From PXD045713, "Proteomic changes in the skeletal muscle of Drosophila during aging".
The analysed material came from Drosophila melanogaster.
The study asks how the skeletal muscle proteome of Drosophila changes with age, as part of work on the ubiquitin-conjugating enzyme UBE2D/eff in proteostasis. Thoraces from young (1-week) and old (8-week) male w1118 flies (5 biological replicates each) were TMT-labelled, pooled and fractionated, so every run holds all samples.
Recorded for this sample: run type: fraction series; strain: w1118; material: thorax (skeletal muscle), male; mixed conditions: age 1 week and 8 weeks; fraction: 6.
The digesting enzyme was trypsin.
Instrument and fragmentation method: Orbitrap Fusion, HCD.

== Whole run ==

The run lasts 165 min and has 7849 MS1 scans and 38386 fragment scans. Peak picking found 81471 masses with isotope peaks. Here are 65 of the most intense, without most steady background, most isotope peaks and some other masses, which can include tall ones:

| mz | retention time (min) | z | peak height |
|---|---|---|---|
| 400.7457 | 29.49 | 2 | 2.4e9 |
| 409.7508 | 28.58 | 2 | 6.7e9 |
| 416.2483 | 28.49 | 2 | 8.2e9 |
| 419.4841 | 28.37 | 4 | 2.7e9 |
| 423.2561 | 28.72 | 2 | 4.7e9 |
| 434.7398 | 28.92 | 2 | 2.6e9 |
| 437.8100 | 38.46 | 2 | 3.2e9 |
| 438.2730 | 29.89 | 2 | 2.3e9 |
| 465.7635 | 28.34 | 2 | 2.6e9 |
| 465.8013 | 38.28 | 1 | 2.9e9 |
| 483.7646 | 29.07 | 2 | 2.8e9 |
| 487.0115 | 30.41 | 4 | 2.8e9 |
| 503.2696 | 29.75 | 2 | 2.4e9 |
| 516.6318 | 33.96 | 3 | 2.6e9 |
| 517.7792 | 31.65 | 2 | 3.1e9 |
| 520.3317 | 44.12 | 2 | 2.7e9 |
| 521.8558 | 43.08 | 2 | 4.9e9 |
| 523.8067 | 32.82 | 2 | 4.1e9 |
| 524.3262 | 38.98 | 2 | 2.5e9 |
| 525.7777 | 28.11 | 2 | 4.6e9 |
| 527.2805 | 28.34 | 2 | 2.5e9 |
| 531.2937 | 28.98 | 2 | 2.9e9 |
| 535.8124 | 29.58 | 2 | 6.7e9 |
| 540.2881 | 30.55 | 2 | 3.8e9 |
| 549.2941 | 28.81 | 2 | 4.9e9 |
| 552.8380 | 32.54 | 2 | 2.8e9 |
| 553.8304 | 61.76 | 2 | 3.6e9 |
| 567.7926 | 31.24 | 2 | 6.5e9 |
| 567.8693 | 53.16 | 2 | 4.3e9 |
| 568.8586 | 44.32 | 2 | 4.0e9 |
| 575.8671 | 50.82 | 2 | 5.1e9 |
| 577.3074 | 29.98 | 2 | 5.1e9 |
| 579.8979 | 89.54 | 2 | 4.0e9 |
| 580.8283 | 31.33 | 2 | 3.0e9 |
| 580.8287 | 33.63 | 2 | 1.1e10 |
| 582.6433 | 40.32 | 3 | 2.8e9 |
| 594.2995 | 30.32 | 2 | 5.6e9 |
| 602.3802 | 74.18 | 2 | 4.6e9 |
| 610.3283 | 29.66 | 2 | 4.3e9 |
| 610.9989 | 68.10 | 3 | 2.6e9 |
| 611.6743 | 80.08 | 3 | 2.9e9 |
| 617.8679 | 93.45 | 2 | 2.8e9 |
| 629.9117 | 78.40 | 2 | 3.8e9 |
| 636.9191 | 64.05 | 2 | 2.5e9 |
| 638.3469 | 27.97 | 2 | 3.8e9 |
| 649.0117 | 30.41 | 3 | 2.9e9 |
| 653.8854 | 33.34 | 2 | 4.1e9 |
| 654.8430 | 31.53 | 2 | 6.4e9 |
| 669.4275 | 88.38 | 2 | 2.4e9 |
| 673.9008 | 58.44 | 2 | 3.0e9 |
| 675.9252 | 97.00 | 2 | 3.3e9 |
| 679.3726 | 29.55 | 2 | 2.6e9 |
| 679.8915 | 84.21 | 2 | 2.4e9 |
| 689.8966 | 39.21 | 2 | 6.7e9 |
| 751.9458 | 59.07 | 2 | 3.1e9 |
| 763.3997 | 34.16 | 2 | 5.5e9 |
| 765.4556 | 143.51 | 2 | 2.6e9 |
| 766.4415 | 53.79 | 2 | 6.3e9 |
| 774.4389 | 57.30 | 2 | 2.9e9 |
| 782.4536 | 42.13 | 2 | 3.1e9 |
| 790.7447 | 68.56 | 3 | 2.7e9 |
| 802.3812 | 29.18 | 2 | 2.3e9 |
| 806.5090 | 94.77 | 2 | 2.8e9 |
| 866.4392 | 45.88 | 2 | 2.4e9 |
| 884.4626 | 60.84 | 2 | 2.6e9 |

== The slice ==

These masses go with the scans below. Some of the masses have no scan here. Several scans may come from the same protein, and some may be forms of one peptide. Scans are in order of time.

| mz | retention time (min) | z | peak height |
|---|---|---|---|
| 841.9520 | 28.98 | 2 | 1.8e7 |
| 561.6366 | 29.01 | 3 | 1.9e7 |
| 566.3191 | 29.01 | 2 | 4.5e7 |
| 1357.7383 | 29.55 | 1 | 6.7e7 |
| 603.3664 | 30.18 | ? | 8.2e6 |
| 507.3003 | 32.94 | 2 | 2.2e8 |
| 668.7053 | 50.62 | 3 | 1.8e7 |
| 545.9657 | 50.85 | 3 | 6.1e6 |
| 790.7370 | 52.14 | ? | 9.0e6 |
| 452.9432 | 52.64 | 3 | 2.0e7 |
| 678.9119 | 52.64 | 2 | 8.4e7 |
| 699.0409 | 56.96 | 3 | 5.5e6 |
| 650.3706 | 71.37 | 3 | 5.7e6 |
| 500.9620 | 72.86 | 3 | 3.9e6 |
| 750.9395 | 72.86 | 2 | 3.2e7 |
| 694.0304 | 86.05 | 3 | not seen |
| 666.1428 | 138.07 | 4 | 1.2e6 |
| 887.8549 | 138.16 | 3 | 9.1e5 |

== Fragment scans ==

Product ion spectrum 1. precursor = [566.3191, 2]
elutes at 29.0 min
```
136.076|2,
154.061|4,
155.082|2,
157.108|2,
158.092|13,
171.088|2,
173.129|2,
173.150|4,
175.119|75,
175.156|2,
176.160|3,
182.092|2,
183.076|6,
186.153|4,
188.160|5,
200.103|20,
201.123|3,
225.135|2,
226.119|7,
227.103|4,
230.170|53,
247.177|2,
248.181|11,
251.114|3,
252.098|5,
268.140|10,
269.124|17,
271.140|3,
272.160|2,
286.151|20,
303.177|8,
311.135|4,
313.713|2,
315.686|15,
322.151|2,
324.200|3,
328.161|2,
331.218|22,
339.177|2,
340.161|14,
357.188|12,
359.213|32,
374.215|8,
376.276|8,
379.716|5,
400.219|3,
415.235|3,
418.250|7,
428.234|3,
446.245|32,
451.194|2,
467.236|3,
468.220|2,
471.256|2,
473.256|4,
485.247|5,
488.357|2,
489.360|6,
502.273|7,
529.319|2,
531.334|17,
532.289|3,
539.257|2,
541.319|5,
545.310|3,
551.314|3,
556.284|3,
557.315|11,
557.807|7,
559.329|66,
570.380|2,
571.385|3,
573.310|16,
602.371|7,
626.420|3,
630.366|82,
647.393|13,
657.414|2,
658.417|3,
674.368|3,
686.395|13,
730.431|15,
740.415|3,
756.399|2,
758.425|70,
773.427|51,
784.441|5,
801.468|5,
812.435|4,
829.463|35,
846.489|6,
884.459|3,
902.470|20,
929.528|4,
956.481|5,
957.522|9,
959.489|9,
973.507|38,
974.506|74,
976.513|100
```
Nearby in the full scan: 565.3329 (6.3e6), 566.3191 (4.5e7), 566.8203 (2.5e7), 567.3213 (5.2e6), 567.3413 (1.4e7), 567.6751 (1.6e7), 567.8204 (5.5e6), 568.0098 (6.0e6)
Assignment: (tmt)-ESLAQAQR
Certainty: 99%
Source protein: Uncharacterized protein, isoform D (Dmel\CG18304, M9PCE3)
Peak identities:
mz,ion
157.108,y1-H2O
158.092,y1-NH3
173.129,SL-CO internal
175.119,y1
200.103,AQ internal
201.123,SL internal
230.170,cleaved tag
271.140,AQA internal
272.160,SLA internal
286.151,y2-NH3
303.177,y2
328.161,QAQ internal
331.218,a1
357.188,y3-NH3
359.213,b1
374.215,y3
400.219,SLAQ internal
418.250,a2
428.234,b2-H2O
446.245,b2
485.247,y4-NH3
502.273,y4
531.334,a3
541.319,b3-H2O
556.284,y5-NH3
557.315,precursor-H2O^2
557.807,precursor-NH3^2
559.329,b3
573.310,y5
602.371,a4
630.366,b4
686.395,y6
730.431,a5
740.415,b5-H2O
756.399,y7-NH3
758.425,b5
773.427,y7
801.468,a6
812.435,b6-NH3
829.463,b6
929.528,a7
957.522,b7

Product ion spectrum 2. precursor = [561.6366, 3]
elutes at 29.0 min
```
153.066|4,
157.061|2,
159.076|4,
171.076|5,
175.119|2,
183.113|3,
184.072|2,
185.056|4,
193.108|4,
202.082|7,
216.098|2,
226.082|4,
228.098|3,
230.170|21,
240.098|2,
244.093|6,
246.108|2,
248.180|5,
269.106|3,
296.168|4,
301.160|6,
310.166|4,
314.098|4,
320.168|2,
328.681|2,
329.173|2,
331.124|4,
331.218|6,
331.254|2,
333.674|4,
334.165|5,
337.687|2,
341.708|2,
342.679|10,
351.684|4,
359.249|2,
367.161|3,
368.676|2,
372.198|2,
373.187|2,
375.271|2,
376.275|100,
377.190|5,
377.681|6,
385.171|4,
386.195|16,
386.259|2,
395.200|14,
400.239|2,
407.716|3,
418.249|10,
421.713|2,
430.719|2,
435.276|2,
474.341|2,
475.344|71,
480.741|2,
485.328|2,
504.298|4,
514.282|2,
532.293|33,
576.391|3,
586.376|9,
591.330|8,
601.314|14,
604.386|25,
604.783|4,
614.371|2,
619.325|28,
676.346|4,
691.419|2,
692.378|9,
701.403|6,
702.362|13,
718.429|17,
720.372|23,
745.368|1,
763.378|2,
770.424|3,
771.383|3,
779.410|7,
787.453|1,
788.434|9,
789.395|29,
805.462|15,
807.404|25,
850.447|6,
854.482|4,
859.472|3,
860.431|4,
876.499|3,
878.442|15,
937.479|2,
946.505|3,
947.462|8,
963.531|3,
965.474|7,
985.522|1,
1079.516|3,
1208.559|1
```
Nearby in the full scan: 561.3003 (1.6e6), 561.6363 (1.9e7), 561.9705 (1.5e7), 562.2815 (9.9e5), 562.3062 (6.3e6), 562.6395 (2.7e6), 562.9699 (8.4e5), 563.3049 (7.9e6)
Assignment: (tmt)-TSNSTSASNEVK(tmt)
Certainty: 99%
Source protein: Uncharacterized protein, isoform D (Dmel\CG18304, M9PCE3)
Peak identities:
mz,ion
159.076,SA internal
184.072,SN-H2O internal
202.082,SN internal
216.098,NE-CO internal
226.082,NE-H2O internal
228.098,SAS-H2O internal
230.170,cleaved tag
244.093,NE internal
246.108,SAS internal
331.124,SNE internal
331.218,b1
359.249,y1-NH3
376.275,y1
400.239,b2-H2O
418.249,b2
475.344,y2
504.298,a3
514.282,b3-H2O
532.293,b3
586.376,y3-H2O
591.330,a4
601.314,b4-H2O
604.386,y3
619.325,b4
692.378,a5
701.403,y4-NH3
702.362,b5-H2O
718.429,y4
720.372,b5
779.410,a6
787.453,y5-H2O
788.434,y5-NH3
789.395,b6-H2O
805.462,y5
807.404,b6
850.447,a7
859.472,y6-NH3
860.431,b7-H2O
876.499,y6
878.442,b7
937.479,a8
946.505,y7-NH3
947.462,b8-H2O
963.531,y7
965.474,b8
1079.516,b9
1208.559,b10

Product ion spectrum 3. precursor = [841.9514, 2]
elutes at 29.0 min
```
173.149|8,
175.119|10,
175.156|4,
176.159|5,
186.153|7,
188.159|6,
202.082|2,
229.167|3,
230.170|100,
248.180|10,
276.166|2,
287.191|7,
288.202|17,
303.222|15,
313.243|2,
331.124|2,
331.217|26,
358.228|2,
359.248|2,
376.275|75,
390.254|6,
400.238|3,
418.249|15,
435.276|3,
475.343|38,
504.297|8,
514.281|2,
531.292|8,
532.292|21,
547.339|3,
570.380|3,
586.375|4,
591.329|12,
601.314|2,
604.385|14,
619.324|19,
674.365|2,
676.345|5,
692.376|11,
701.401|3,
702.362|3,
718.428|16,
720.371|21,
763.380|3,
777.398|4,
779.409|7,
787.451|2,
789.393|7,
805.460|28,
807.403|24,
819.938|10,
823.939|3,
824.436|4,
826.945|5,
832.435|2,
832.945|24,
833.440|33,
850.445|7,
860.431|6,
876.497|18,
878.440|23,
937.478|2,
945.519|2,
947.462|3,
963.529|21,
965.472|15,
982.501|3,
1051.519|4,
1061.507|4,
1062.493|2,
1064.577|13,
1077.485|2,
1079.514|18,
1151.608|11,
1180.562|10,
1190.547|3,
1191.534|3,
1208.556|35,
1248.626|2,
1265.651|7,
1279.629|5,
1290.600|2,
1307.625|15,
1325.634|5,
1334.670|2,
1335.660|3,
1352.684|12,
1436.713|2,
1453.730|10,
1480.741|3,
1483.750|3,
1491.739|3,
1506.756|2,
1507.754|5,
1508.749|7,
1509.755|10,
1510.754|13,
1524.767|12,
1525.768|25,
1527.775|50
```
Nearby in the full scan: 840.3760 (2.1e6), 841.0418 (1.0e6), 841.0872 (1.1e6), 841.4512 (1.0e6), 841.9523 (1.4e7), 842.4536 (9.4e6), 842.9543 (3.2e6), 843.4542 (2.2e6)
Same neutral mass as scan 2, in a different charge state and at about the same time. Shared peaks include that scan's b10, y1, y2, y3, y4, y5, y6 and y7.
Assignment: (tmt)-TSNSTSASNEVK(tmt)
Certainty: 99%
Source protein: Uncharacterized protein, isoform D (Dmel\CG18304, M9PCE3)
Peak identities:
mz,ion
202.082,SN internal
230.170,cleaved tag
303.222,a1
331.124,SNE internal
331.217,b1
359.248,y1-NH3
376.275,y1
390.254,a2
400.238,b2-H2O
418.249,b2
475.343,y2
504.297,a3
514.281,b3-H2O
532.292,b3
586.375,y3-H2O
591.329,a4
601.314,b4-H2O
604.385,y3
619.324,b4
692.376,a5
701.401,y4-NH3
702.362,b5-H2O
718.428,y4
720.371,b5
779.409,a6
787.451,y5-H2O
789.393,b6-H2O
805.460,y5
807.403,b6
832.945,precursor-H2O^2
833.440,precursor-NH3^2
850.445,a7
860.431,b7-H2O
876.497,y6
878.440,b7
937.478,a8
945.519,y7-H2O
947.462,b8-H2O
963.529,y7
965.472,b8
1051.519,a9
1061.507,b9-H2O
1062.493,b9-NH3
1064.577,y8
1079.514,b9
1151.608,y9
1180.562,a10
1190.547,b10-H2O
1191.534,b10-NH3
1208.556,b10
1248.626,y10-NH3
1265.651,y10
1279.629,a11
1290.600,b11-NH3
1307.625,b11
1334.670,y11-H2O
1335.660,y11-NH3
1352.684,y11

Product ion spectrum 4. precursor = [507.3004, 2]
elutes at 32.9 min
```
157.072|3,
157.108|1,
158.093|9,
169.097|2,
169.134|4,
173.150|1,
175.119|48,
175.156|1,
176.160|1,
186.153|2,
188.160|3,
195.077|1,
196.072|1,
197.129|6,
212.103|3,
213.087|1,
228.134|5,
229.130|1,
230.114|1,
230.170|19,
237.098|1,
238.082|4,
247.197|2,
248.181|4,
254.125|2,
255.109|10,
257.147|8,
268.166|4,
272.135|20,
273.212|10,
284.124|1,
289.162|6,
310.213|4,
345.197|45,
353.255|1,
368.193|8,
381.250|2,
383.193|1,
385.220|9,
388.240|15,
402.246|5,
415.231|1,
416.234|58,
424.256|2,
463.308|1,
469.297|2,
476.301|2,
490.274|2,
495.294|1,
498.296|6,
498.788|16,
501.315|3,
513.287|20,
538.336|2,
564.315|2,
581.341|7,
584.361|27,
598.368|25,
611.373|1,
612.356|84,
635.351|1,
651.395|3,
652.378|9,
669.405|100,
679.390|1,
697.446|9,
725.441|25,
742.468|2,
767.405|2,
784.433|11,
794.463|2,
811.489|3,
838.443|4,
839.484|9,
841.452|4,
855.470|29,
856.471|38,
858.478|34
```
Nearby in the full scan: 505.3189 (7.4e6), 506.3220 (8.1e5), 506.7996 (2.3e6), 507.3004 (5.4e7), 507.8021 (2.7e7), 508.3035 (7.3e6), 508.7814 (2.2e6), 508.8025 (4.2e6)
Assignment: (tmt)-DAPVLNR
Certainty: 99%
Source protein: GH07049p (Dmel\CG6409, Q9VTC3)
Peak identities:
mz,ion
157.108,y1-H2O
158.093,y1-NH3
169.097,AP internal
169.134,PV-CO internal
175.119,y1
197.129,PV internal
228.134,LN internal
230.170,cleaved tag
268.166,APV internal
272.135,y2-NH3
289.162,y2
310.213,PVL internal
345.197,b1
381.250,APVL internal
385.220,y3-NH3
388.240,a2
402.246,y3
416.234,b2
424.256,PVLN internal
498.296,precursor-H2O^2
498.788,precursor-NH3^2
501.315,y4
513.287,b3
581.341,y5-NH3
584.361,a4
598.368,y5
612.356,b4
652.378,y6-NH3
669.405,y6
697.446,a5
725.441,b5
811.489,a6
839.484,b6

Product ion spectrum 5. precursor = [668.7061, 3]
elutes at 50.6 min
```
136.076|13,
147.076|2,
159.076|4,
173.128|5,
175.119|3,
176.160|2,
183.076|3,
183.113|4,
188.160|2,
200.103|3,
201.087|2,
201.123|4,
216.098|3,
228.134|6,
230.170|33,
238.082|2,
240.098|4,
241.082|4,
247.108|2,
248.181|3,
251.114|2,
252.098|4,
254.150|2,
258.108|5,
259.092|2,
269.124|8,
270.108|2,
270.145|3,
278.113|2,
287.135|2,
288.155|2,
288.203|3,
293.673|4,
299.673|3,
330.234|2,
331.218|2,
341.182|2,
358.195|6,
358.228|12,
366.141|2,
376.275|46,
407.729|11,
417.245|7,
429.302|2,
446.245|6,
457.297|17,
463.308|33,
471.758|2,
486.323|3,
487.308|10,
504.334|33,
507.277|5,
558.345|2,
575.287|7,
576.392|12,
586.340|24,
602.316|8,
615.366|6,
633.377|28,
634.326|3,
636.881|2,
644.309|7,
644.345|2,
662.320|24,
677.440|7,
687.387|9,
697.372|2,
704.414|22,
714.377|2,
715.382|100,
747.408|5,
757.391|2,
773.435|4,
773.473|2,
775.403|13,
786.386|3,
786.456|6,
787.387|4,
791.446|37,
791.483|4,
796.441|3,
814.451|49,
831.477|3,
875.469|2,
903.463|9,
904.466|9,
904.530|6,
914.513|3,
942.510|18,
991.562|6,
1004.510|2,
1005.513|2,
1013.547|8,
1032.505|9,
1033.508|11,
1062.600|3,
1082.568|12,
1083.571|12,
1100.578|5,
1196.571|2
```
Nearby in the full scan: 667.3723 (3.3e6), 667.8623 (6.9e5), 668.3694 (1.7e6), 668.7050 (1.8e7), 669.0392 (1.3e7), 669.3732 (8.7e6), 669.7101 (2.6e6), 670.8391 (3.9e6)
Assignment: (tmt)-QVEEVQASLSAEQK(tmt)
Certainty: 99%
Source protein: Uncharacterized protein, isoform D (Dmel\CG18304, M9PCE3)
Peak identities:
mz,ion
159.076,AS internal
173.128,SL-CO internal
183.076,AE-H2O internal
183.113,SL-H2O internal
200.103,QA internal
201.087,AE internal
201.123,SL internal
228.134,VQ internal
230.170,cleaved tag
240.098,EQ-H2O internal
241.082,EE-H2O internal
258.108,EQ internal
259.092,EE internal
269.124,QAS-H2O internal
270.145,SLS-H2O internal
287.135,QAS internal
288.155,SLS internal
330.234,a1
358.228,b1
376.275,y1
429.302,a2
457.297,b2
486.323,y2-H2O
487.308,y2-NH3
504.334,y2
558.345,a3
586.340,b3
615.366,y3-H2O
633.377,y3
687.387,y4-NH3
697.372,b4-H2O
704.414,y4
715.382,b4
773.435,y5-H2O
786.456,a5
791.446,y5
796.441,b5-H2O
814.451,b5
904.530,y6
914.513,a6
942.510,b6
991.562,y7
1013.547,b7
1062.600,y8
1082.568,b8-H2O
1083.571,b8-H2O M+1
1100.578,b8

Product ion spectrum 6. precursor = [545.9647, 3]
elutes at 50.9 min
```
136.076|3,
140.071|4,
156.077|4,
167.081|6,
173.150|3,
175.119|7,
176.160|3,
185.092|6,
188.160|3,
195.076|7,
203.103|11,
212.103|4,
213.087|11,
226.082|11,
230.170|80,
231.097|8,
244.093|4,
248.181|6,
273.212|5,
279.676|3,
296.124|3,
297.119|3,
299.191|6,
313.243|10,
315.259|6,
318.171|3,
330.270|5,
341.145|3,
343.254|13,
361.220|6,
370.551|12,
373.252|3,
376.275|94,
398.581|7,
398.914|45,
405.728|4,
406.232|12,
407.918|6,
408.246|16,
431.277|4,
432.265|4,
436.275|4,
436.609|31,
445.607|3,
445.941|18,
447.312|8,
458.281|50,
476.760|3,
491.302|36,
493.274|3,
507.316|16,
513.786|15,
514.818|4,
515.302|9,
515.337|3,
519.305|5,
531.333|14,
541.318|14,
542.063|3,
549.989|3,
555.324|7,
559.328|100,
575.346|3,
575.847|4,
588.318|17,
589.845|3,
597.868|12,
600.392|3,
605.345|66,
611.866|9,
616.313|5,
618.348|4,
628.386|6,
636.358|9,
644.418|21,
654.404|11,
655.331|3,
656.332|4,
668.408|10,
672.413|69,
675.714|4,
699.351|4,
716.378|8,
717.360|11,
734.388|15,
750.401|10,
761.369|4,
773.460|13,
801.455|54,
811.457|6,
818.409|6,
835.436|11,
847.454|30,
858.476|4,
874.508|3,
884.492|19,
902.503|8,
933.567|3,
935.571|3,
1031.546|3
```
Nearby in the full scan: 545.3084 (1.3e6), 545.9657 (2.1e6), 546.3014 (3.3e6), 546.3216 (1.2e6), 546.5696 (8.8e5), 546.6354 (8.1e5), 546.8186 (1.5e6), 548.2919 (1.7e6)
Assignment: (tmt)-LDTLETENDK(tmt)
Certainty: 99%
Source protein: Uncharacterized protein, isoform D (Dmel\CG18304, M9PCE3)
Peak identities:
mz,ion
203.103,ET-CO internal
213.087,ET-H2O internal
226.082,EN-H2O internal
230.170,cleaved tag
231.097,ET internal
244.093,EN internal
315.259,a1
343.254,b1
376.275,y1
458.281,b2
491.302,y2
531.333,a3
541.318,b3-H2O
559.328,b3
588.318,y3-NH3
605.345,y3
644.418,a4
654.404,b4-H2O
672.413,b4
716.378,y4-H2O
717.360,y4-NH3
734.388,y4
773.460,a5
801.455,b5
818.409,y5-NH3
835.436,y5
874.508,a6
884.492,b6-H2O
902.503,b6
1031.546,b7

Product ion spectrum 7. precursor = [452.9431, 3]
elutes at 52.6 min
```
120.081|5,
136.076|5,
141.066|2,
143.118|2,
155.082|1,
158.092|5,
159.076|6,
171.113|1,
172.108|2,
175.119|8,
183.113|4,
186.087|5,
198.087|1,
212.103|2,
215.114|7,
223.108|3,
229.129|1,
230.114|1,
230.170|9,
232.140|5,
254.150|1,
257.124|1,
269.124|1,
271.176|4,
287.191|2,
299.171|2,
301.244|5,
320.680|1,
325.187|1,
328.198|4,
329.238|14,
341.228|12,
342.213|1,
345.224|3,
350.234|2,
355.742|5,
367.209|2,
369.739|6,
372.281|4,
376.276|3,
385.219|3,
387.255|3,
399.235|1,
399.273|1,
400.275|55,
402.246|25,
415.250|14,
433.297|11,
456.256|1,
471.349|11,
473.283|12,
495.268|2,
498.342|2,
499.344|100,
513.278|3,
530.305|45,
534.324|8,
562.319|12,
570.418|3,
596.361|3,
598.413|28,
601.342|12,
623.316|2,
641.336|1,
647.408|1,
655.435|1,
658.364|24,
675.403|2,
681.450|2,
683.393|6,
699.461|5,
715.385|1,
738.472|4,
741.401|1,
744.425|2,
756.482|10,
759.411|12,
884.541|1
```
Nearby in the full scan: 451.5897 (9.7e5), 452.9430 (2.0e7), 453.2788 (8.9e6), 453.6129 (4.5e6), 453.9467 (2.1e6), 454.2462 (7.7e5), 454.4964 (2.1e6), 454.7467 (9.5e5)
Assignment: (tmt)-VAVVTGAGAGLGR
Certainty: 99%
Source protein: Peroxisomal multifunctional enzyme type 2 (Mfe2, Q9VXJ0)
Peak identities:
mz,ion
141.066,TG-H2O internal
143.118,AV-CO internal
158.092,y1-NH3
159.076,TG internal
171.113,AV internal
175.119,y1
186.087,GAG internal
212.103,TGA-H2O internal
215.114,y2-NH3
230.114,TGA internal
230.170,cleaved tag
232.140,y2
257.124,GAGA internal
299.171,GAGL internal
301.244,a1
328.198,y3-NH3
329.238,b1
345.224,y3
372.281,a2
385.219,y4-NH3
400.275,b2
402.246,y4
456.256,y5-NH3
471.349,a3
473.283,y5
499.344,b3
513.278,y6-NH3
530.305,y6
570.418,a4
598.413,b4
601.342,y7
641.336,y8-NH3
658.364,y8
681.450,b5-H2O
699.461,b5
738.472,b6-H2O
741.401,y9-H2O
756.482,b6
759.411,y9
884.541,b8

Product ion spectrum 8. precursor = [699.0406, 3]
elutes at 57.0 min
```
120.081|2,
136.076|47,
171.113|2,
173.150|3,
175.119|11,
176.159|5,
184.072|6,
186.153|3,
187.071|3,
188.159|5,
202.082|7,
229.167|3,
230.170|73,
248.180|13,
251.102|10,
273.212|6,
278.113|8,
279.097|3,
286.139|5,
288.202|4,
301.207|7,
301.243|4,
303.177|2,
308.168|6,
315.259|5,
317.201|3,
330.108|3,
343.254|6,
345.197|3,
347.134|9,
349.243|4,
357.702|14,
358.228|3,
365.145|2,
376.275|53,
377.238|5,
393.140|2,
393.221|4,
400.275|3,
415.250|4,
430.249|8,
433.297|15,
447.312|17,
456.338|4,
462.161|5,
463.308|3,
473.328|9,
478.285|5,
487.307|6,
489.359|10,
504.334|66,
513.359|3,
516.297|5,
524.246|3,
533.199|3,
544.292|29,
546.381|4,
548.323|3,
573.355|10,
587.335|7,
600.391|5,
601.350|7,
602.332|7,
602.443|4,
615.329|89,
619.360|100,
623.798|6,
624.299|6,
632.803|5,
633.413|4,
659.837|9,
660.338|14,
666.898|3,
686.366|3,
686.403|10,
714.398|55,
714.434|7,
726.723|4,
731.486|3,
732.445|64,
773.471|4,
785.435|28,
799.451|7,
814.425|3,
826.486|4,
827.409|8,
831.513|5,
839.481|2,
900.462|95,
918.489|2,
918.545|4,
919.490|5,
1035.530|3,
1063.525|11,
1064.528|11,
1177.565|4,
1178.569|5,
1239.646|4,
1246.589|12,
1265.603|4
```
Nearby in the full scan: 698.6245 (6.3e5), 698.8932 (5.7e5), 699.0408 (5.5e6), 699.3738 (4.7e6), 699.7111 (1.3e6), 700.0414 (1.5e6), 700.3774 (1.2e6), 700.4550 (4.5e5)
Assignment: (tmt)-AGGEAVADYNSVIDGAK(tmt)
Certainty: 99%
Source protein: Peroxisomal multifunctional enzyme type 2 (Mfe2, Q9VXJ0)
Peak identities:
mz,ion
136.076,imm. Y
171.113,AV internal
184.072,NS-H2O internal
187.071,GE internal
202.082,NS internal
230.170,cleaved tag
251.102,DY-CO internal
273.212,a1
278.113,YN internal
279.097,DY internal
286.139,VAD internal
301.207,b1
347.134,YNS-H2O internal
358.228,b2
365.145,YNS internal
376.275,y1
393.140,DYN internal
415.250,b3
447.312,y2
487.307,y3-NH3
504.334,y3
516.297,a4
544.292,b4
587.335,a5
601.350,y4-H2O
602.332,y4-NH3
615.329,b5
619.360,y4
686.403,a6
714.398,b6
714.434,y5-H2O
732.445,y5
785.435,b7
831.513,y6
900.462,b8
918.545,y7
1035.530,a9
1063.525,b9
1064.528,b9 M+1
1177.565,b10
1178.569,b10 M+1
1246.589,b11-H2O

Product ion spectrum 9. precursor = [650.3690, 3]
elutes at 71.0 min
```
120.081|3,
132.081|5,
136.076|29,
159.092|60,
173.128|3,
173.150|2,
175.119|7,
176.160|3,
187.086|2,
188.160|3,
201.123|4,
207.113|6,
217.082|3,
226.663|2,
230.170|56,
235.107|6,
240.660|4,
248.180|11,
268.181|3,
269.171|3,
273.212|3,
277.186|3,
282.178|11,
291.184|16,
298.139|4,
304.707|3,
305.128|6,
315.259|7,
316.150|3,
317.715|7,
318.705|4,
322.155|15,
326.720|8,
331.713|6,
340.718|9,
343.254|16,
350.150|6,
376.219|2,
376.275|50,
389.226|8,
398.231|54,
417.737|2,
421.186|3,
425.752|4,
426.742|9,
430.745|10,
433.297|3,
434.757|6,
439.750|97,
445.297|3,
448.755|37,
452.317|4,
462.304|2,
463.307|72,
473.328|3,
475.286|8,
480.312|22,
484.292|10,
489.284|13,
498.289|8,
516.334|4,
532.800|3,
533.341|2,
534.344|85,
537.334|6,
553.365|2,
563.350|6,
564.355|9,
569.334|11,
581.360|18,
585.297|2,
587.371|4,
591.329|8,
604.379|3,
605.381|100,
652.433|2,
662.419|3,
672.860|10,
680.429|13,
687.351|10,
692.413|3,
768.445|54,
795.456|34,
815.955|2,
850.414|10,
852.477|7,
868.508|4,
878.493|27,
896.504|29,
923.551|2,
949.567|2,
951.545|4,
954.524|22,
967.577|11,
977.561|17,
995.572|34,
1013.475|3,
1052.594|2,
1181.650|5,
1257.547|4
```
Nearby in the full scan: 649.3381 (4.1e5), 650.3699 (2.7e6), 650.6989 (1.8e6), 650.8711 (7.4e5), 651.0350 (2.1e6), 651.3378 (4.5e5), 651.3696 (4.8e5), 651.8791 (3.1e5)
Assignment: (tmt)-LHTVDTVWYAASK(tmt)
Certainty: 99%
Source protein: IP09231p (Dmel\CG12560, Q9VLU3)
Peak identities:
mz,ion
136.076,imm. Y
159.092,imm. W
173.128,TV-CO internal
201.123,TV internal
207.113,YA-CO internal
217.082,DT internal
230.170,cleaved tag
235.107,YA internal
240.660,b2^2
282.178,b3-H2O^2
291.184,b3^2
298.139,TVD-H2O internal
315.259,a1
316.150,TVD internal
322.155,WY-CO internal
331.713,b4-H2O^2
340.718,b4^2
343.254,b1
350.150,WY internal
376.275,y1
389.226,b5-H2O^2
398.231,b5^2
421.186,WYA internal
439.750,b6-H2O^2
445.297,y2-H2O
448.755,b6^2
452.317,a2
462.304,b2-H2O
463.307,y2
480.312,b2
489.284,b7-H2O^2
498.289,b7^2
516.334,y3-H2O
534.344,y3
553.365,a3
563.350,b3-H2O
581.360,b3
587.371,y4-H2O
591.329,b8^2
605.381,y4
652.433,a4
662.419,b4-H2O
672.860,b9^2
680.429,b4
768.445,y5
795.456,b5
868.508,a6
878.493,b6-H2O
896.504,b6
954.524,y6
967.577,a7
977.561,b7-H2O
995.572,b7
1181.650,b8

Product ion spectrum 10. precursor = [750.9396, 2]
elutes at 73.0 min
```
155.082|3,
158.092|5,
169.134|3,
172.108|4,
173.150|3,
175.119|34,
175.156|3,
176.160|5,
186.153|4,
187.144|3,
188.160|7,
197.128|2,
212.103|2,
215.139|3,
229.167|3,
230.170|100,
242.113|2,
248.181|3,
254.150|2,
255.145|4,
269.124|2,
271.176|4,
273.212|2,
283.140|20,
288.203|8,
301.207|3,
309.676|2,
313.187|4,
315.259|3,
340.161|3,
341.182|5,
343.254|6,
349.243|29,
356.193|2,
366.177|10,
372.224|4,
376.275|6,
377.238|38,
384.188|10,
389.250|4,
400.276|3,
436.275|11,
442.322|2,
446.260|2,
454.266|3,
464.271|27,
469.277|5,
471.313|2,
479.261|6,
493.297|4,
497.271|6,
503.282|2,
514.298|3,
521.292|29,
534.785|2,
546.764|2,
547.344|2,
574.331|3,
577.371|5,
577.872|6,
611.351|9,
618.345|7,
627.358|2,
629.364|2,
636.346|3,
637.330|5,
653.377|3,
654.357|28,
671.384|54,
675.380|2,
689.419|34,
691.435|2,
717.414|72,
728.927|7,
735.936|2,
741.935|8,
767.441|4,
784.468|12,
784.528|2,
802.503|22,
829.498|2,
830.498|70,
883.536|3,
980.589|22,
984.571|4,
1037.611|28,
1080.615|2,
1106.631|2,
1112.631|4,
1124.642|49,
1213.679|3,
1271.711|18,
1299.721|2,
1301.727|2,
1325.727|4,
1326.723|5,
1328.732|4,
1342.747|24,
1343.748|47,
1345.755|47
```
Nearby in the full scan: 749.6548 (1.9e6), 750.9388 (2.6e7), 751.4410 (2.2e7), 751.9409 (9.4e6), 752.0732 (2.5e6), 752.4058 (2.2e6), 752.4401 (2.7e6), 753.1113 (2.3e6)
Assignment: (tmt)-FSGPVIPGQTLR
Certainty: 99%
Source protein: Peroxisomal multifunctional enzyme type 2 (Mfe2, Q9VXJ0)
Peak identities:
mz,ion
155.082,GP internal
158.092,y1-NH3
169.134,PV-CO internal
175.119,y1
187.144,TL-CO internal
197.128,PV internal
215.139,TL internal
230.170,cleaved tag
242.113,SGP internal
254.150,GPV internal
271.176,y2-NH3
283.140,PGQ internal
288.203,y2
341.182,SGPV internal
349.243,a1
372.224,y3-NH3
377.238,b1
384.188,PGQT internal
389.250,y3
436.275,a2
446.260,b2-H2O
464.271,b2
493.297,a3
497.271,PGQTL internal
503.282,b3-H2O
521.292,b3
574.331,y5
618.345,b4
653.377,y6-H2O
654.357,y6-NH3
671.384,y6
689.419,a5
717.414,b5
741.935,precursor-H2O^2
767.441,y7-NH3
784.468,y7
802.503,a6
830.498,b6
883.536,y8
980.589,y9
984.571,b8
1037.611,y10
1106.631,y11-H2O
1112.631,b9
1124.642,y11
1213.679,b10

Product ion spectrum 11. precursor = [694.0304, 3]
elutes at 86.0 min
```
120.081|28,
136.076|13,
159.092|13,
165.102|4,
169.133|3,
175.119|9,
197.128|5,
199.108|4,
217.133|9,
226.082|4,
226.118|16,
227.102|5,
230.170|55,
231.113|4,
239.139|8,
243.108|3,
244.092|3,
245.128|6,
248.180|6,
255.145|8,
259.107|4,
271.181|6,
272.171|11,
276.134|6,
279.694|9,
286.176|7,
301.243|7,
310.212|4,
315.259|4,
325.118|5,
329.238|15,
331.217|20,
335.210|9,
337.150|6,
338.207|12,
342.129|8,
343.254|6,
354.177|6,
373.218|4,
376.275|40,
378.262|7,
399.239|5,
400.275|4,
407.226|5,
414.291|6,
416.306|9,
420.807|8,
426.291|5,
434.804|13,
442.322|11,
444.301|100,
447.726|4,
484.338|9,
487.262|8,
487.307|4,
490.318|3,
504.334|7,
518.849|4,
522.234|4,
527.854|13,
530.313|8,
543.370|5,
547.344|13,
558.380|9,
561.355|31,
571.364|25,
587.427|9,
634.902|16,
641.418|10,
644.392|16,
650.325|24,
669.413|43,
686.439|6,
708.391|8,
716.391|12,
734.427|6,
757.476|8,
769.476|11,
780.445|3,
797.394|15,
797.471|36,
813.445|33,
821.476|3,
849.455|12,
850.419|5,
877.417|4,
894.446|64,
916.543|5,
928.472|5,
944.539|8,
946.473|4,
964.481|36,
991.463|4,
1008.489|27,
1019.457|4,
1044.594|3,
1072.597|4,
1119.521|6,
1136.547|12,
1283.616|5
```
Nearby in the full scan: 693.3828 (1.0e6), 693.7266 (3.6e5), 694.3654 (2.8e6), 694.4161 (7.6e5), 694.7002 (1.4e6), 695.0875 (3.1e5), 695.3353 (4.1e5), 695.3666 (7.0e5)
Assignment: (tmt)-TLPQQFQNPFYNTPR
Certainty: 99%
Source protein: FI16804p1 (Dmel\CG14397, E1JHN0)
Peak identities:
mz,ion
120.081,imm. F
136.076,imm. Y
175.119,y1
199.108,TP internal
217.133,PF-CO internal
226.118,PQ internal
230.170,cleaved tag
243.108,QN internal
245.128,PF internal
255.145,y2-NH3
272.171,y2
276.134,QF internal
331.217,b1
354.177,PQQ internal
373.218,y3
416.306,a2
426.291,b2-H2O
444.301,b2
447.726,y7^2
487.262,y4
522.234,NPFY internal
641.418,a4
650.325,y5
669.413,b4
769.476,a5
780.445,b5-NH3
797.394,y6
797.471,b5
877.417,y7-NH3
894.446,y7
916.543,a6
944.539,b6
991.463,y8-NH3
1008.489,y8
1072.597,b7
1119.521,y9-NH3
1136.547,y9
1283.616,y10

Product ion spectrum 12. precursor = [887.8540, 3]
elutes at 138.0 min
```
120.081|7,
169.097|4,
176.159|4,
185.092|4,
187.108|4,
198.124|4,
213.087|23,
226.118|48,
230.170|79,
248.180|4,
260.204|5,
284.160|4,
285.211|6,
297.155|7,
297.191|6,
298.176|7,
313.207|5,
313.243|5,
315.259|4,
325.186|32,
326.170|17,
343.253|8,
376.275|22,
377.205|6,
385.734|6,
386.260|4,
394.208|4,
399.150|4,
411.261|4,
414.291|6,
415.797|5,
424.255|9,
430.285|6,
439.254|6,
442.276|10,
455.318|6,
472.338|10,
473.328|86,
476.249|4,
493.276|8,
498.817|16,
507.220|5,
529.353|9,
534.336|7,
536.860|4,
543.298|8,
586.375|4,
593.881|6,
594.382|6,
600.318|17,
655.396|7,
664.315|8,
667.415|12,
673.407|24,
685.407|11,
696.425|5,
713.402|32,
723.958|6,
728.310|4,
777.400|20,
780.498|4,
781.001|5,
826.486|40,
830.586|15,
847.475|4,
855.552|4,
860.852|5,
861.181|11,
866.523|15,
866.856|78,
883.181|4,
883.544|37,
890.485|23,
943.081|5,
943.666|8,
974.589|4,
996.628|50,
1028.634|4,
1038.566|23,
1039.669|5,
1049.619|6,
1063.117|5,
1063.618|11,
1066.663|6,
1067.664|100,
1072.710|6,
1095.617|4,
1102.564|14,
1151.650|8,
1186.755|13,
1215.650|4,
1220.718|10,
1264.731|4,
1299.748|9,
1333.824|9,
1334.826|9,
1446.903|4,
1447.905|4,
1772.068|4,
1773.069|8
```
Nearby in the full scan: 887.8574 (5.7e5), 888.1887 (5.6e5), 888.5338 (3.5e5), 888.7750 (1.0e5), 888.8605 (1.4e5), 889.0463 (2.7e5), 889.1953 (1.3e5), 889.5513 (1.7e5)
Assignment: (tmt)-M(ox)TEGILPDILFNELK(tmt)PK(tmt)
Certainty: 99%
Source protein: Peroxisomal multifunctional enzyme type 2 (Mfe2, Q9VXJ0)
Peak identities:
mz,ion
120.081,imm. F
230.170,cleaved tag
326.170,LPD internal
376.275,y1
377.205,b1
415.797,y3^2
439.254,ILPD internal
455.318,y2-H2O
472.338,y4^2
473.328,y2
536.860,y5^2
543.298,b3-CH4SO
593.881,y6^2
594.382,y6^2 M+1
600.318,b4-CH4SO
664.315,b4
667.415,y7^2
713.402,b5-CH4SO
723.958,y8^2
777.400,b5
780.498,y9^2
781.001,y9^2 M+1
826.486,b6-CH4SO
830.586,y3
866.523,precursor-CH4SO^3
890.485,b6
943.081,y12^2
943.666,y4
1038.566,b8-CH4SO
1072.710,y5
1102.564,b8
1151.650,b9-CH4SO
1186.755,y6
1215.650,b9
1264.731,b10-CH4SO
1333.824,y7
1334.826,y7 M+1
1446.903,y8
1447.905,y8 M+1
1772.068,y11
1773.069,y11 M+1

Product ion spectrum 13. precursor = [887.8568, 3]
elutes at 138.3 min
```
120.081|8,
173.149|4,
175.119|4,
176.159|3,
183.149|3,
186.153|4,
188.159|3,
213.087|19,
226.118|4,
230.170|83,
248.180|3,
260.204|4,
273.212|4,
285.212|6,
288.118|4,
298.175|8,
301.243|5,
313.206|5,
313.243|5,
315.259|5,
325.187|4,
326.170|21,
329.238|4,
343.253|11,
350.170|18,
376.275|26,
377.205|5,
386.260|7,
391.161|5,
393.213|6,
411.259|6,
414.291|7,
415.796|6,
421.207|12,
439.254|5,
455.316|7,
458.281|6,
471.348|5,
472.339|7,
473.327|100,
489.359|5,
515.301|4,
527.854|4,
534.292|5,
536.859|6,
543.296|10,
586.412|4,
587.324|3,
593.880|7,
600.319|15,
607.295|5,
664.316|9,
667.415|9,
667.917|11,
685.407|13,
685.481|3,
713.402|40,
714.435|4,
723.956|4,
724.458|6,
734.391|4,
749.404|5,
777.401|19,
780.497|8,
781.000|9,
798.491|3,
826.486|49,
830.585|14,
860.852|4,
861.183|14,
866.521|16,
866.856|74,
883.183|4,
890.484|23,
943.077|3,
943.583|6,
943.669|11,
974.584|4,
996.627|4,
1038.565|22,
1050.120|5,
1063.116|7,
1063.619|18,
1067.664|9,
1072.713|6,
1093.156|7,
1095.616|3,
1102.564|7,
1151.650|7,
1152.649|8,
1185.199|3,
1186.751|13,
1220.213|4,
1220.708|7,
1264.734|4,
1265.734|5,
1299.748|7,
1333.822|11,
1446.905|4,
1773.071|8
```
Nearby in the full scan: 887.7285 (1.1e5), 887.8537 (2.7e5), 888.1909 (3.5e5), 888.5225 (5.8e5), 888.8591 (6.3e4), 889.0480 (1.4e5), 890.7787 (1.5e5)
The same precursor as scan 12 and at about the same time. Recurring here: scan 12's y6, y6^2, y7, y7^2, y8, y8^2, y9^2 and y12^2.
Assignment: (tmt)-M(ox)TEGILPDILFNELK(tmt)PK(tmt)
Certainty: 99%
Source protein: Peroxisomal multifunctional enzyme type 2 (Mfe2, Q9VXJ0)
Peak identities:
mz,ion
120.081,imm. F
230.170,cleaved tag
288.118,TEG internal
326.170,LPD internal
376.275,y1
377.205,b1
391.161,FNE internal
415.796,y3^2
439.254,ILPD internal
455.316,y2-H2O
472.339,y4^2
473.327,y2
527.854,y5-H2O^2
536.859,y5^2
543.296,b3-CH4SO
593.880,y6^2
600.319,b4-CH4SO
607.295,b3
664.316,b4
667.415,y7^2
667.917,y7^2 M+1
713.402,b5-CH4SO
714.435,NELK(tmt) internal
723.956,y8^2
724.458,y8^2 M+1
749.404,a5
777.401,b5
780.497,y9^2
781.000,y9^2 M+1
826.486,b6-CH4SO
830.585,y3
866.521,precursor-CH4SO^3
890.484,b6
943.077,y12^2
943.583,y12^2 M+1
943.669,y4
1038.565,b8-CH4SO
1072.713,y5
1102.564,b8
1151.650,b9-CH4SO
1152.649,b9-CH4SO M+1
1186.751,y6
1264.734,b10-CH4SO
1265.734,b10-CH4SO M+1
1333.822,y7
1446.905,y8

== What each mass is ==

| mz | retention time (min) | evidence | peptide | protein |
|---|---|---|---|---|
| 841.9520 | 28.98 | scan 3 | (tmt)-TSNSTSASNEVK(tmt) | Uncharacterized protein, isoform D (M9PCE3) |
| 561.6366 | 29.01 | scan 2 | (tmt)-TSNSTSASNEVK(tmt) | Uncharacterized protein, isoform D (M9PCE3) |
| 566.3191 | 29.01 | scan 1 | (tmt)-ESLAQAQR | Uncharacterized protein, isoform D (M9PCE3) |
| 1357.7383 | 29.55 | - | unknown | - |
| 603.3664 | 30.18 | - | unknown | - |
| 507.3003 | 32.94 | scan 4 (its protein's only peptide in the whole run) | (tmt)-DAPVLNR | GH07049p (Q9VTC3) (rests on one peptide) |
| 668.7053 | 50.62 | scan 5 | (tmt)-QVEEVQASLSAEQK(tmt) | Uncharacterized protein, isoform D (M9PCE3) |
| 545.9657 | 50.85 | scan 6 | (tmt)-LDTLETENDK(tmt) | Uncharacterized protein, isoform D (M9PCE3) |
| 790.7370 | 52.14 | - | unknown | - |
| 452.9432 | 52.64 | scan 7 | (tmt)-VAVVTGAGAGLGR | Mfe2 |
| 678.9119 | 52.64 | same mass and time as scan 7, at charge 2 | (tmt)-VAVVTGAGAGLGR | Mfe2 |
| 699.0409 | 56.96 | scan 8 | (tmt)-AGGEAVADYNSVIDGAK(tmt) | Mfe2 |
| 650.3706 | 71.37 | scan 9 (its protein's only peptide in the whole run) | (tmt)-LHTVDTVWYAASK(tmt) | IP09231p (Q9VLU3) (rests on one peptide) |
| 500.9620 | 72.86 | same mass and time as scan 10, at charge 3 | (tmt)-FSGPVIPGQTLR | Mfe2 |
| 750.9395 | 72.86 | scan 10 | (tmt)-FSGPVIPGQTLR | Mfe2 |
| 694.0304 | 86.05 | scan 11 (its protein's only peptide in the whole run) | (tmt)-TLPQQFQNPFYNTPR | FI16804p1 (E1JHN0) (rests on one peptide) |
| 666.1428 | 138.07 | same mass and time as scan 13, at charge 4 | (tmt)-M(ox)TEGILPDILFNELK(tmt)PK(tmt) | Mfe2 |
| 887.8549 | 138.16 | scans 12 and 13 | (tmt)-M(ox)TEGILPDILFNELK(tmt)PK(tmt) | Mfe2 |

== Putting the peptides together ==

- Scans 1, 2, 3, 5 and 6: 4 peptides of Uncharacterized protein, isoform D (Dmel\CG18304, M9PCE3). These scans cover residues 282-293, 866-875, 902-909 and 1136-1149 of its 1901 residues.
- Scans 7, 8, 10, 12 and 13: 4 peptides of Peroxisomal multifunctional enzyme type 2 (Mfe2, Q9VXJ0). These scans cover residues 14-26, 68-84, 203-219 and 549-560 of its 598 residues.